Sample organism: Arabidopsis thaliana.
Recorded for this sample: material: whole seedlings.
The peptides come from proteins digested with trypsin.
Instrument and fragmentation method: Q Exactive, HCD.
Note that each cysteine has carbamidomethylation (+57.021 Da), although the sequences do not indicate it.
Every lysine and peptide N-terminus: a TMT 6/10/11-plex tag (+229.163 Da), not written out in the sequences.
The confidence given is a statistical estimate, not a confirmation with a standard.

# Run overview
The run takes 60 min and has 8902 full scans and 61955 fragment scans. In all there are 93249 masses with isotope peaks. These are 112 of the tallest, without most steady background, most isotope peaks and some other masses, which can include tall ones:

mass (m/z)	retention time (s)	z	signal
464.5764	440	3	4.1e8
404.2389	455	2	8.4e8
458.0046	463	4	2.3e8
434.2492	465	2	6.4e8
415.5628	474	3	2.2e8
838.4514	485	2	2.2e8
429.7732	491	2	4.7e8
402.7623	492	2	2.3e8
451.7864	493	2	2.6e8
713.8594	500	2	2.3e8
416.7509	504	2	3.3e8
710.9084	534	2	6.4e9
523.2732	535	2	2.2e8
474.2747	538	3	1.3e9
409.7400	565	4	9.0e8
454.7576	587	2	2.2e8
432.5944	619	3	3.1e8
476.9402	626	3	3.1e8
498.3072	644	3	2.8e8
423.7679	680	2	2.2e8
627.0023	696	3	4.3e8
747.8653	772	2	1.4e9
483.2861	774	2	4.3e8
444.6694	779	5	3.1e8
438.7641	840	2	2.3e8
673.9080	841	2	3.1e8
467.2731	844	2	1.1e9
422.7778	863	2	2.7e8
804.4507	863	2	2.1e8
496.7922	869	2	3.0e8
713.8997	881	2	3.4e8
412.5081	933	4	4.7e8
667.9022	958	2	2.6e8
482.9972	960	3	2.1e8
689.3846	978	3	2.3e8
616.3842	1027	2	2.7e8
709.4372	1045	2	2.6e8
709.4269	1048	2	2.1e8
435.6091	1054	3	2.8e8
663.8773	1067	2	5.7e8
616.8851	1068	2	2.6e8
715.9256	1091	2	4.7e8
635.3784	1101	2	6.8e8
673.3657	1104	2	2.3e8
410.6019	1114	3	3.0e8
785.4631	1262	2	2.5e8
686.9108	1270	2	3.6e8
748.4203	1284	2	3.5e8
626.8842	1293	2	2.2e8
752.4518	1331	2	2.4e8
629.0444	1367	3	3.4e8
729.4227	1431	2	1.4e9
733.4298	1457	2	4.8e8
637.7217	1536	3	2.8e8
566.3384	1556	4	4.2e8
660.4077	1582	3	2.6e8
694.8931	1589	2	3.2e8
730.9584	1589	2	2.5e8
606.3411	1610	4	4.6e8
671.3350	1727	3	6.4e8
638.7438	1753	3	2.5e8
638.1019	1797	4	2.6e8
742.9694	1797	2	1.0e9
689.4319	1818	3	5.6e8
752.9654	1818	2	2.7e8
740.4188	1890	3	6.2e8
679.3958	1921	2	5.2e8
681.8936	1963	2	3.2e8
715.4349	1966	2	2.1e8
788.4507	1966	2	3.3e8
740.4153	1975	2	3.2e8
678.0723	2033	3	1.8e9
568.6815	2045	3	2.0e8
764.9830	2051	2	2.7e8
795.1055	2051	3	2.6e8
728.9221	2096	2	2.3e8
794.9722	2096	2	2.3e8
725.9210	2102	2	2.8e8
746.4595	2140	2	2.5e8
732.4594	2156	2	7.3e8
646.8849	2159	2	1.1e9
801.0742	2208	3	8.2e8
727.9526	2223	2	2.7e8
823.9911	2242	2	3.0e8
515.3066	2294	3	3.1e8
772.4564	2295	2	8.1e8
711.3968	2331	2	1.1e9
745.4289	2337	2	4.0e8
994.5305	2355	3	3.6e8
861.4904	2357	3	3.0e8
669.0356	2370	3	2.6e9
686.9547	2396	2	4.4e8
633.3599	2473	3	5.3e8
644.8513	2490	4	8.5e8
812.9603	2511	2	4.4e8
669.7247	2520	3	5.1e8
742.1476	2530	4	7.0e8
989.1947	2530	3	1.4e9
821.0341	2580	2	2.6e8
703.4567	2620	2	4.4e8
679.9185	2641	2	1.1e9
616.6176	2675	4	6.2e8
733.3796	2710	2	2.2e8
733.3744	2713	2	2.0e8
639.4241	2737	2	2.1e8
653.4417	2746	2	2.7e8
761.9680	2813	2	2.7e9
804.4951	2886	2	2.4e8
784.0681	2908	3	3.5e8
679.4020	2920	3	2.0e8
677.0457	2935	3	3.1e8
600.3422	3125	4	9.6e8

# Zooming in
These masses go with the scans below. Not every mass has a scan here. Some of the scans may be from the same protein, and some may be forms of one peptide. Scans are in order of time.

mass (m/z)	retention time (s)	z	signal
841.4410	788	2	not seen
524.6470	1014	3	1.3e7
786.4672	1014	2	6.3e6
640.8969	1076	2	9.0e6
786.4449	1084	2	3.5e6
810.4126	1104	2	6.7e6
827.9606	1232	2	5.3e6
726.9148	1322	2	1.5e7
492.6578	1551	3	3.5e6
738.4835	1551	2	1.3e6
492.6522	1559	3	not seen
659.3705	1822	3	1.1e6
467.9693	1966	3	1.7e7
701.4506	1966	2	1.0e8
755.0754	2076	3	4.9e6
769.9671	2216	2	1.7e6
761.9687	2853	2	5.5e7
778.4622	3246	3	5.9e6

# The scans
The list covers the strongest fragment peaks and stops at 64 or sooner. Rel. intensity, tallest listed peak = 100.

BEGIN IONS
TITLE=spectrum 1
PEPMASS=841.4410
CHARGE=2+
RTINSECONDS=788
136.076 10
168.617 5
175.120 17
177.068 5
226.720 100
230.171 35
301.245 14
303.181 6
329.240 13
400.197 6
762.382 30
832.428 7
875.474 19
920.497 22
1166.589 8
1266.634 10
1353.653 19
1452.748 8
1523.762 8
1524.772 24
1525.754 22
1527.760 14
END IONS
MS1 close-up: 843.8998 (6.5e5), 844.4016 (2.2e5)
Candidate sequences: {"VSGSSDLYQVNQR": 0.90}
Protein: Isoamylase 3, chloroplastic (ISA3, Q9M0S5)
Fragment annotation:
175.120 → y1
303.181 → y2
920.497 → y7
1266.634 → y11
1353.653 → y12
329.240 → b1
762.382 → b6
875.474 → b7
1166.589 → b9
400.197 → y3-NH3
301.245 → a1
832.428 → precursor-H2O(2+)
136.076 → Y immonium
230.171 → tag ion

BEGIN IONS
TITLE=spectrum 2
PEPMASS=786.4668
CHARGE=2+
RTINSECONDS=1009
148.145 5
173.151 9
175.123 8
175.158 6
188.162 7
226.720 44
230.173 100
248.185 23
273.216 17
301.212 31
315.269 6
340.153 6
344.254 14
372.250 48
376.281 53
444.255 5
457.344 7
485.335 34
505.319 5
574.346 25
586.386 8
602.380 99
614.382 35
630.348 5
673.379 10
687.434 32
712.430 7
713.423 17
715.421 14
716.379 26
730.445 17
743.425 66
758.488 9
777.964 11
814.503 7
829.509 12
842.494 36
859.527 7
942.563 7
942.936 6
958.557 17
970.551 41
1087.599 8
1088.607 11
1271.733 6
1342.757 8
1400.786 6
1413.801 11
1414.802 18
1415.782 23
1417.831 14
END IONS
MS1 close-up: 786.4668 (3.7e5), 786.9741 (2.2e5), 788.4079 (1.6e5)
Candidate sequences: {"AAIEEVQPEK": 0.99}
Protein: Probable cytosolic oligopeptidase A (CYOP, Q949P2)
Fragment annotation:
376.281 → y1
602.380 → y3
730.445 → y4
829.509 → y5
958.557 → y6
1087.599 → y7
1271.733 → y9
301.212 → b1
372.250 → b2
485.335 → b3
614.382 → b4
743.425 → b5
842.494 → b6
970.551 → b7
712.430 → y4-H2O
273.216 → a1
344.254 → a2
457.344 → a3
586.386 → a4
715.421 → a5
814.503 → a6
942.563 → a7
230.173 → tag ion
1088.607 → y7 isotope

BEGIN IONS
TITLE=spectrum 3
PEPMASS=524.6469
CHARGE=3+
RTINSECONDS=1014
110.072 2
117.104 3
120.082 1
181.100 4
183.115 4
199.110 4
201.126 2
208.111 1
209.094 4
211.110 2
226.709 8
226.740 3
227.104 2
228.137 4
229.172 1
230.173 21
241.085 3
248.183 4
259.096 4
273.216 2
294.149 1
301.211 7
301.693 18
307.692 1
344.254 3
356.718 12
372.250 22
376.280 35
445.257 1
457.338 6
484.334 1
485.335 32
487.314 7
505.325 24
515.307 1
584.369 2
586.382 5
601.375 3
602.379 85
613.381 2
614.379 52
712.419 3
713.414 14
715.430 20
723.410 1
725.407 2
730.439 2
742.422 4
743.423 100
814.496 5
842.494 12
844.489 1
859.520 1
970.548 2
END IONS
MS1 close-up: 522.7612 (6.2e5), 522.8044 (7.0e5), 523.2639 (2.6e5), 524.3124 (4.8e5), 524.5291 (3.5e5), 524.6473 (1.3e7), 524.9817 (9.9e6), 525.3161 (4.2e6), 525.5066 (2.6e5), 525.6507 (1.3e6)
Same neutral mass as scan 2, in a different charge state and at about the same time. The peaks in common include that scan's b3, b4, b5, b6, b7, y1, y3 and y4.
Candidate sequences: {"AAIEEVQPEK": 0.99}
Protein: Probable cytosolic oligopeptidase A (CYOP, Q949P2)
Fragment annotation:
376.280 → y1
505.325 → y2
602.379 → y3
301.693 → y3(2+)
730.439 → y4
301.211 → b1
372.250 → b2
485.335 → b3
614.379 → b4
743.423 → b5
842.494 → b6
970.548 → b7
487.314 → y2-H2O
584.369 → y3-H2O
712.419 → y4-H2O
713.414 → y4-NH3
356.718 → y4-H2O(2+)
725.407 → b5-H2O
273.216 → a1
344.254 → a2
457.338 → a3
586.382 → a4
715.430 → a5
814.496 → a6
199.110 → int. PE-CO
209.094 → int. PE-H2O
227.104 → int. PE
228.137 → int. VQ
241.085 → int. EE-H2O
259.096 → int. EE
230.173 → tag ion

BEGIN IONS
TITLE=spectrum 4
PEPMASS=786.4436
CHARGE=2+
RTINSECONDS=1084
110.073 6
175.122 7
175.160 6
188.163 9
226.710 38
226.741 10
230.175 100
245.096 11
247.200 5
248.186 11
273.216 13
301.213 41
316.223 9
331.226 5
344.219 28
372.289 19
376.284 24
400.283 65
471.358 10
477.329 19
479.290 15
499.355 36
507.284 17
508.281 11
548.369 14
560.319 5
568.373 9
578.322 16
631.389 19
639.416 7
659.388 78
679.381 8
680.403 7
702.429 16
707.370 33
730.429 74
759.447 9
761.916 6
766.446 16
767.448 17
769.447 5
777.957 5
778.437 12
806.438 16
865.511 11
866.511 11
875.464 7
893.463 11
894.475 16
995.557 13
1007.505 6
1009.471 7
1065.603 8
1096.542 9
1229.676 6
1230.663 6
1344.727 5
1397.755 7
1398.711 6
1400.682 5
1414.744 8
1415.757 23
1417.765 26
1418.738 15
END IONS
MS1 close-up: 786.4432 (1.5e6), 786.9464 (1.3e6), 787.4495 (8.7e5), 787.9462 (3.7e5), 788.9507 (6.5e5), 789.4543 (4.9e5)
Candidate sequences: {"NYAEVSMATK": 0.99}
Protein: Probable cytosolic oligopeptidase A (CYOP, Q949P2)
Fragment annotation:
376.284 → y1
477.329 → y2
548.369 → y3
766.446 → y5
865.511 → y6
1065.603 → y8
344.219 → b1
507.284 → b2
578.322 → b3
707.370 → b4
806.438 → b5
893.463 → b6
560.319 → b3-H2O
875.464 → b6-H2O
1007.505 → b7-NH3
316.223 → a1
479.290 → a2
679.381 → a4
778.437 → a5
230.175 → tag ion
508.281 → b2 isotope
866.511 → y6 isotope

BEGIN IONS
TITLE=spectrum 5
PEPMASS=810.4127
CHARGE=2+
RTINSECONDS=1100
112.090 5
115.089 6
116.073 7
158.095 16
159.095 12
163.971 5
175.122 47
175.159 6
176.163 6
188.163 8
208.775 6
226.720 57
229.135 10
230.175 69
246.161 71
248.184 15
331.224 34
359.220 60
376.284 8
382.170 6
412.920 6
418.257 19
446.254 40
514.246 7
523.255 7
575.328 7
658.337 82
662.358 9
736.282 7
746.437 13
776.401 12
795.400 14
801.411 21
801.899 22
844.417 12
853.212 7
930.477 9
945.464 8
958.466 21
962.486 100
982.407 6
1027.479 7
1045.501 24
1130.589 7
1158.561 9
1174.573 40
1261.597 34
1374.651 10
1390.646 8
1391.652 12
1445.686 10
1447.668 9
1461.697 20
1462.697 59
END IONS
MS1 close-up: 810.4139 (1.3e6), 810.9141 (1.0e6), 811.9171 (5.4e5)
Candidate sequences: {"ESPDWNSLSEAR": 0.99}
Protein: Probable cytosolic oligopeptidase A (CYOP, Q949P2)
Fragment annotation:
175.122 → y1
246.161 → y2
575.328 → y5
662.358 → y6
776.401 → y7
962.486 → y8
1174.573 → y10
1261.597 → y11
359.220 → b1
446.254 → b2
658.337 → b4
844.417 → b5
958.466 → b6
1045.501 → b7
1374.651 → b10
1445.686 → b11
158.095 → y1-NH3
229.135 → y2-NH3
945.464 → y8-NH3
1027.479 → b7-H2O
331.224 → a1
418.257 → a2
930.477 → a6
801.411 → precursor-H2O(2+)
801.899 → precursor-NH3(2+)
112.090 → R-NH3 immonium
159.095 → W immonium
230.175 → tag ion

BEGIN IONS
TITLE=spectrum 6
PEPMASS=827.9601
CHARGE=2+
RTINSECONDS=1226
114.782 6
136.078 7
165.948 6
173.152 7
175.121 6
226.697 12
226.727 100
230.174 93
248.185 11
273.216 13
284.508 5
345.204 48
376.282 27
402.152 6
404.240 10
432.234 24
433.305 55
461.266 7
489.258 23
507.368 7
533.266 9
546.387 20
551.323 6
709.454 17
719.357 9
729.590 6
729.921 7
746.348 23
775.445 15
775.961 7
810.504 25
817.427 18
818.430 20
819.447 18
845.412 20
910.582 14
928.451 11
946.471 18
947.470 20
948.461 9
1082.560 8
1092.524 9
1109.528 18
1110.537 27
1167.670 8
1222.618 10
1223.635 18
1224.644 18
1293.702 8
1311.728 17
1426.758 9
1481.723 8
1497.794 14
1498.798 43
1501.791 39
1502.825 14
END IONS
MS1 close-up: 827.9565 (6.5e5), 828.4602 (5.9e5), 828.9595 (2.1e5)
Candidate sequences: {"DSGPCVTYIGK": 0.99}
Protein: 6-phosphogluconate dehydrogenase, decarboxylating 2 (PGD2, Q9FWA3)
Fragment annotation:
376.282 → y1
433.305 → y2
546.387 → y3
709.454 → y4
810.504 → y5
345.204 → b1
432.234 → b2
489.258 → b3
746.348 → b5
845.412 → b6
946.471 → b7
1109.528 → b8
1222.618 → b9
1293.702 → y10-NH3
928.451 → b7-H2O
404.240 → a2
461.266 → a3
817.427 → a6
819.447 → precursor-NH3(2+)
402.152 → int. SGPC
136.078 → Y immonium
230.174 → tag ion
947.470 → b7 isotope
948.461 → b7 2nd isotope

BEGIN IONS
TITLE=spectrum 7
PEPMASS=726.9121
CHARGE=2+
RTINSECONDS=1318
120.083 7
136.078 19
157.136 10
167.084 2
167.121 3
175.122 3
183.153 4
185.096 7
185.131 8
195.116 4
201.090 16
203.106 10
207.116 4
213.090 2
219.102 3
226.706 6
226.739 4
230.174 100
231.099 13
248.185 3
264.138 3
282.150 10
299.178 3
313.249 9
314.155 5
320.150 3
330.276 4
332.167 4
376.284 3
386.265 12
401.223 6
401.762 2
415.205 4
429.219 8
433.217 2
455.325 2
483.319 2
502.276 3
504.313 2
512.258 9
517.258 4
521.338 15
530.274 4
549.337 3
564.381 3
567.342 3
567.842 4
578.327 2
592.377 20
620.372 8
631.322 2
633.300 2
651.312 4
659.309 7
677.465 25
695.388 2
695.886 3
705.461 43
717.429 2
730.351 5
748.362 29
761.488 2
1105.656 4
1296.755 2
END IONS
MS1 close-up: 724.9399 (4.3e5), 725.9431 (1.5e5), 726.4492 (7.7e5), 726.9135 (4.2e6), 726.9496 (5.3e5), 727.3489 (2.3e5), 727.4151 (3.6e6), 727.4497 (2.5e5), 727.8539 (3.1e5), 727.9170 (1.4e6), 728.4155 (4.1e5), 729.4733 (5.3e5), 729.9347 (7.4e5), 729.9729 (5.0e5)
Candidate sequences: unassigned

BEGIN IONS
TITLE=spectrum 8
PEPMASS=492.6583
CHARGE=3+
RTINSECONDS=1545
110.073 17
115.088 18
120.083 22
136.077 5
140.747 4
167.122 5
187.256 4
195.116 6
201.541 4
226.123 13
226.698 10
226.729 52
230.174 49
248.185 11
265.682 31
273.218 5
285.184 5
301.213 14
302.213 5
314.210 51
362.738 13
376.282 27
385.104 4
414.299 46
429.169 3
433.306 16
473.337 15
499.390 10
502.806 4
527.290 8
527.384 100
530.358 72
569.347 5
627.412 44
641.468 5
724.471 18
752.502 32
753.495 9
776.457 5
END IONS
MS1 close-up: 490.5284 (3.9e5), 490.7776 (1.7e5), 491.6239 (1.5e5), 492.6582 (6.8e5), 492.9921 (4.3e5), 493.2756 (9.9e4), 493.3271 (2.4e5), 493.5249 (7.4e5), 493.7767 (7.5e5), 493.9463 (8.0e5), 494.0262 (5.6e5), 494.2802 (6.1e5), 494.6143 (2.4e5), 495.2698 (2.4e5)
Candidate sequences: {"ALIPQPPPGK": 0.99}
Protein: Isoamylase 3, chloroplastic (ISA3, Q9M0S5)
Fragment annotation:
376.282 → y1
433.306 → y2
530.358 → y3
265.682 → y3(2+)
627.412 → y4
314.210 → y4(2+)
724.471 → y5
362.738 → y5(2+)
301.213 → b1
414.299 → b2
527.384 → b3
752.502 → b5
273.218 → a1
499.390 → a3
167.122 → int. PP-CO
195.116 → int. PP
226.123 → int. PQ
230.174 → tag ion
302.213 → b1 isotope
753.495 → b5 isotope

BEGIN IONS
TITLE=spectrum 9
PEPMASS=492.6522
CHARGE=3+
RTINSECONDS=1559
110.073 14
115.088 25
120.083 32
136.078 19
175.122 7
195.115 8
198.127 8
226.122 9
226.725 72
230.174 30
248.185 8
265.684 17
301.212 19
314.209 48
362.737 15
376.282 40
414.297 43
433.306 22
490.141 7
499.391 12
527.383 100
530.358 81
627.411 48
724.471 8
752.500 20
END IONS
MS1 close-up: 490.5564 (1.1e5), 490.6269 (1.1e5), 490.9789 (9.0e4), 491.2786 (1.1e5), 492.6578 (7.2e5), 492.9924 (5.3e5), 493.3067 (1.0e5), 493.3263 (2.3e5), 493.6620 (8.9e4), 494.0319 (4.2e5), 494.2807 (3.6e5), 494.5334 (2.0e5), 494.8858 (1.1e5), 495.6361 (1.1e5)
The same precursor as scan 8 and at about the same time. The peaks in common include that scan's y1, y2, y3, y3(2+), y4, y4(2+), y5 and y5(2+).
Candidate sequences: {"ALIPQPPPGK": 0.99}
Protein: Isoamylase 3, chloroplastic (ISA3, Q9M0S5)
Fragment annotation:
376.282 → y1
433.306 → y2
530.358 → y3
265.684 → y3(2+)
627.411 → y4
314.209 → y4(2+)
724.471 → y5
362.737 → y5(2+)
301.212 → b1
414.297 → b2
527.383 → b3
752.500 → b5
499.391 → a3
195.115 → int. PP
198.127 → int. PQ-CO
226.122 → int. PQ
230.174 → tag ion

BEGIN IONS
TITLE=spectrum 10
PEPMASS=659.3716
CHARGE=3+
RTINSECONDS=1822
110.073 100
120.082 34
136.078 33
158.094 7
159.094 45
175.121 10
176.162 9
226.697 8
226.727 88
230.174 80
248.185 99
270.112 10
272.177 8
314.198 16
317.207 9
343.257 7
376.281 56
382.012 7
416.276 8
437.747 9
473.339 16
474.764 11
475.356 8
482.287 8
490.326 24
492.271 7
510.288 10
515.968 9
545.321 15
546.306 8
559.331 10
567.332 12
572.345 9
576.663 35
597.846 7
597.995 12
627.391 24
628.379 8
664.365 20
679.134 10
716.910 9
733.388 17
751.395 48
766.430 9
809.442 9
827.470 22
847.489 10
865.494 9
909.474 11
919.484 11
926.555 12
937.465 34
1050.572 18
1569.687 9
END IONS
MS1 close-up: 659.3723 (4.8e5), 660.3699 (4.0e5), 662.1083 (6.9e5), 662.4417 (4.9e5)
Candidate sequences: {"SAFESWLVAEHNK": 0.99}
Protein: Molybdate-anion transporter (Q9SGV0)
Fragment annotation:
376.281 → y1
490.326 → y2
627.391 → y3
314.198 → y3(2+)
827.470 → y5
317.207 → b1
664.365 → b4
751.395 → b5
1050.572 → b7
733.388 → b5-H2O
110.073 → H immonium
120.082 → F immonium
159.094 → W immonium
230.174 → tag ion

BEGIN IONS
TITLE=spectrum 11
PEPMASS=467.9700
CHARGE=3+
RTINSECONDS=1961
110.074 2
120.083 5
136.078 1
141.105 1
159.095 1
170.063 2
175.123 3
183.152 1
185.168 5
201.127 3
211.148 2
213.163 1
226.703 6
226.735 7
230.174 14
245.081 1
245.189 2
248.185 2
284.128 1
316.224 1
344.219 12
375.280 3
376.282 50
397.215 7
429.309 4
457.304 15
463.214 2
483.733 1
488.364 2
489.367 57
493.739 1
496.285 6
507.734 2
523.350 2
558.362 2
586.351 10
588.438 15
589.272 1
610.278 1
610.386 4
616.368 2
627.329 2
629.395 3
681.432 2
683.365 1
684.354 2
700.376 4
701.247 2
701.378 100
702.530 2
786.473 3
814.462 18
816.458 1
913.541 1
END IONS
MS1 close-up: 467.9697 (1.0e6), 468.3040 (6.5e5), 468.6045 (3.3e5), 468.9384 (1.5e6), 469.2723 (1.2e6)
Candidate sequences: {"NIEDIVLK": 0.99}
Protein: 6-phosphogluconate dehydrogenase, decarboxylating 2 (PGD2, Q9FWA3)
Fragment annotation:
376.282 → y1
489.367 → y2
245.189 → y2(2+)
588.438 → y3
344.219 → b1
457.304 → b2
586.351 → b3
701.378 → b4
814.462 → b5
913.541 → b6
683.365 → b4-H2O
684.354 → b4-NH3
316.224 → a1
429.309 → a2
786.473 → a5
185.168 → int. IV-CO
213.163 → int. IV
245.081 → int. ED
230.174 → tag ion

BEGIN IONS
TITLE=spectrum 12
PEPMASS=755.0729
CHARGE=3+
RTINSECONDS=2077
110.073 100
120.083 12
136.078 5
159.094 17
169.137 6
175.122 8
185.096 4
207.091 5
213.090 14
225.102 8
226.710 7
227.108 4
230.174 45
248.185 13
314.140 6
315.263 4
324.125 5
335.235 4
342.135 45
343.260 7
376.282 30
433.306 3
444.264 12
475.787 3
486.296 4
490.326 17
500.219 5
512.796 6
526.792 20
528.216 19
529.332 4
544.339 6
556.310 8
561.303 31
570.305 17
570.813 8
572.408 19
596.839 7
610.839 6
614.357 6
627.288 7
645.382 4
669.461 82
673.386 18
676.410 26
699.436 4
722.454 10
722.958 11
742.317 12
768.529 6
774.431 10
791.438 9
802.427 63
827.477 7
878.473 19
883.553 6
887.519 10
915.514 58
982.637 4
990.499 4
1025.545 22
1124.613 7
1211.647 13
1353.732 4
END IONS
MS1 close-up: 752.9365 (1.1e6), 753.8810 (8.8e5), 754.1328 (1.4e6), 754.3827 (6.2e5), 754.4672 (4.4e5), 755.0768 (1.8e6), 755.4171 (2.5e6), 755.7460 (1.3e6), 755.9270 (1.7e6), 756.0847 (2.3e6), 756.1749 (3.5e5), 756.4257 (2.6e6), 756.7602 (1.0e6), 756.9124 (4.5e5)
Candidate sequences: {"LSNEELHSVFSDWNK": 0.99}
Protein: 6-phosphogluconate dehydrogenase, decarboxylating 2 (PGD2, Q9FWA3)
Fragment annotation:
376.282 → y1
490.326 → y2
676.410 → y3
791.438 → y4
878.473 → y5
1025.545 → y6
1124.613 → y7
1211.647 → y8
343.260 → b1
544.339 → b3
673.386 → b4
802.427 → b5
915.514 → b6
526.792 → b7(2+)
570.305 → b8(2+)
561.303 → b8-H2O(2+)
610.839 → b9-H2O(2+)
315.263 → a1
645.382 → a4
774.431 → a5
887.519 → a6
207.091 → int. HS-H2O
225.102 → int. HS
110.073 → H immonium
120.083 → F immonium
159.094 → W immonium
230.174 → tag ion
570.813 → b8(2+) isotope

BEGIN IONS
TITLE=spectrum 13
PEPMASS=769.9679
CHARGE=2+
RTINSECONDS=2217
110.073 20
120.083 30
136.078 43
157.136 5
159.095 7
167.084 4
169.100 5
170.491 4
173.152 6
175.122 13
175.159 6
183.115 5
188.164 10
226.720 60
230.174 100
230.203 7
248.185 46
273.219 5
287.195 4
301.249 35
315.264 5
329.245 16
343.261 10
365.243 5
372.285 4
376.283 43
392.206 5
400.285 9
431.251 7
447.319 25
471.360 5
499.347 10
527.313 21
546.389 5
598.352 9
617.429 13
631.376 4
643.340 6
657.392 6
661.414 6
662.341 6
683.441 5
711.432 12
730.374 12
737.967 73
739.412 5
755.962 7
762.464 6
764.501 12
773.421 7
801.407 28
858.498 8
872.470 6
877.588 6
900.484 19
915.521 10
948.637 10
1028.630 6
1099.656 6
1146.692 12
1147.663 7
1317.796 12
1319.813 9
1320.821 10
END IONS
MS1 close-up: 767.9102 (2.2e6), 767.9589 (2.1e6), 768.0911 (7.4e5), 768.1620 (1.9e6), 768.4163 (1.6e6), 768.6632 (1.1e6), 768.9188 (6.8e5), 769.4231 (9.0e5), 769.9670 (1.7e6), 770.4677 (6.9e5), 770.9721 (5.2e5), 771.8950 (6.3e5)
Candidate sequences: {"VM(+15.99)DALFGLAK": 0.99}
Protein: Probable cytosolic oligopeptidase A (CYOP, Q949P2)
Fragment annotation:
376.283 → y1
447.319 → y2
617.429 → y4
764.501 → y5
877.588 → y6
329.245 → b1
1146.692 → y9-CH4SO
527.313 → b3-CH4SO
598.352 → b4-CH4SO
711.432 → b5-CH4SO
858.498 → b6-CH4SO
915.521 → b7-CH4SO
1028.630 → b8-CH4SO
1099.656 → b9-CH4SO
301.249 → a1
737.967 → precursor-CH4SO(2+)
120.083 → F immonium
230.174 → tag ion

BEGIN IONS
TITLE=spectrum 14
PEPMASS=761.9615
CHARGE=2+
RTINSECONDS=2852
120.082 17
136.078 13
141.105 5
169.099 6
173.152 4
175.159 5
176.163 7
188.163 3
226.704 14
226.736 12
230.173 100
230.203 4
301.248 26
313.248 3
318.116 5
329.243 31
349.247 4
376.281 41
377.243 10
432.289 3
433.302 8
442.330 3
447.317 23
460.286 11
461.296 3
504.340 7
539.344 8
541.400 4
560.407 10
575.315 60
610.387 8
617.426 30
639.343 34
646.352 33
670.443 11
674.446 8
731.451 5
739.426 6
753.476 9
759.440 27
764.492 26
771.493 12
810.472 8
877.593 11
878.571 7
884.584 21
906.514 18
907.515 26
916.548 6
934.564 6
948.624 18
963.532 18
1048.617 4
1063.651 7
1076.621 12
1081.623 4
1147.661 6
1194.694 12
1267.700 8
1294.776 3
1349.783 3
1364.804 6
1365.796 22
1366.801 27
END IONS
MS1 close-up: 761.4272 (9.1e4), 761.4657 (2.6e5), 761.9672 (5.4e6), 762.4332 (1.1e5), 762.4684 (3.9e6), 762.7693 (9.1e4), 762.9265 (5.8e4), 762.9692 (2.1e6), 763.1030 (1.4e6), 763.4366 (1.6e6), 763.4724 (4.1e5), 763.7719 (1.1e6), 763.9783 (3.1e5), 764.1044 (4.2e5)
Against scan 13, the neutral mass is about 16.01 Da lighter. Recurring here: scan 13's b1, y1, y2, y4, y5 and y6.
Candidate sequences: {"VMDALFGLAK": 0.99}
Protein: Probable cytosolic oligopeptidase A (CYOP, Q949P2)
Fragment annotation:
376.281 → y1
447.317 → y2
560.407 → y3
617.426 → y4
764.492 → y5
877.593 → y6
948.624 → y7
1063.651 → y8
1194.694 → y9
329.243 → b1
460.286 → b2
575.315 → b3
646.352 → b4
759.440 → b5
906.514 → b6
963.532 → b7
1076.621 → b8
1147.661 → b9
301.248 → a1
432.289 → a2
731.451 → a5
1048.617 → a8
318.116 → int. MDA
120.082 → F immonium
230.173 → tag ion
461.296 → b2 isotope
Probably mixed in: FFDPLGLAGK (2+, m/z 761.97): y2 433.302, y3 504.340, b3 639.343, y5 674.446, y7 884.584

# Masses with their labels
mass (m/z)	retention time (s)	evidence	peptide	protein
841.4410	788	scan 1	VSGSSDLYQVNQR	ISA3
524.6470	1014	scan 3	AAIEEVQPEK	CYOP
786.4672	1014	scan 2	AAIEEVQPEK	CYOP
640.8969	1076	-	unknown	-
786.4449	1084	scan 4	NYAEVSMATK	CYOP
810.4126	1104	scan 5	ESPDWNSLSEAR	CYOP
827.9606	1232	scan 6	DSGPCVTYIGK	PGD2
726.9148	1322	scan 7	unknown	-
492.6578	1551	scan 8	ALIPQPPPGK	ISA3
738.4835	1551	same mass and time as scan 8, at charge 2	ALIPQPPPGK	ISA3
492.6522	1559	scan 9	ALIPQPPPGK	ISA3
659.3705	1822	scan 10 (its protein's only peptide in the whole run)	SAFESWLVAEHNK	Molybdate-anion transporter (Q9SGV0) (rests on one peptide)
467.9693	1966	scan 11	NIEDIVLK	PGD2
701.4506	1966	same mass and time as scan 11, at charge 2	NIEDIVLK	PGD2
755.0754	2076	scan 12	LSNEELHSVFSDWNK	PGD2
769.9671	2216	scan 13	VM(+15.99)DALFGLAK	CYOP
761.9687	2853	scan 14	VMDALFGLAK	CYOP
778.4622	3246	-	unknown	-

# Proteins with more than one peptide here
- Scans 1, 8 and 9: 2 peptides of Isoamylase 3, chloroplastic (ISA3, Q9M0S5). These scans cover residues 513-525 and 714-723 of its 764 residues.
- Scans 2, 3, 4, 5, 13 and 14: 4 peptides of Probable cytosolic oligopeptidase A (CYOP, Q949P2). These scans cover residues 90-99, 121-132, 285-294 and 371-380 of its 701 residues.
- Scans 6, 11 and 12: 3 peptides of 6-phosphogluconate dehydrogenase, decarboxylating 2 (PGD2, Q9FWA3). These scans cover residues 156-163, 170-180 and 215-229 of its 486 residues.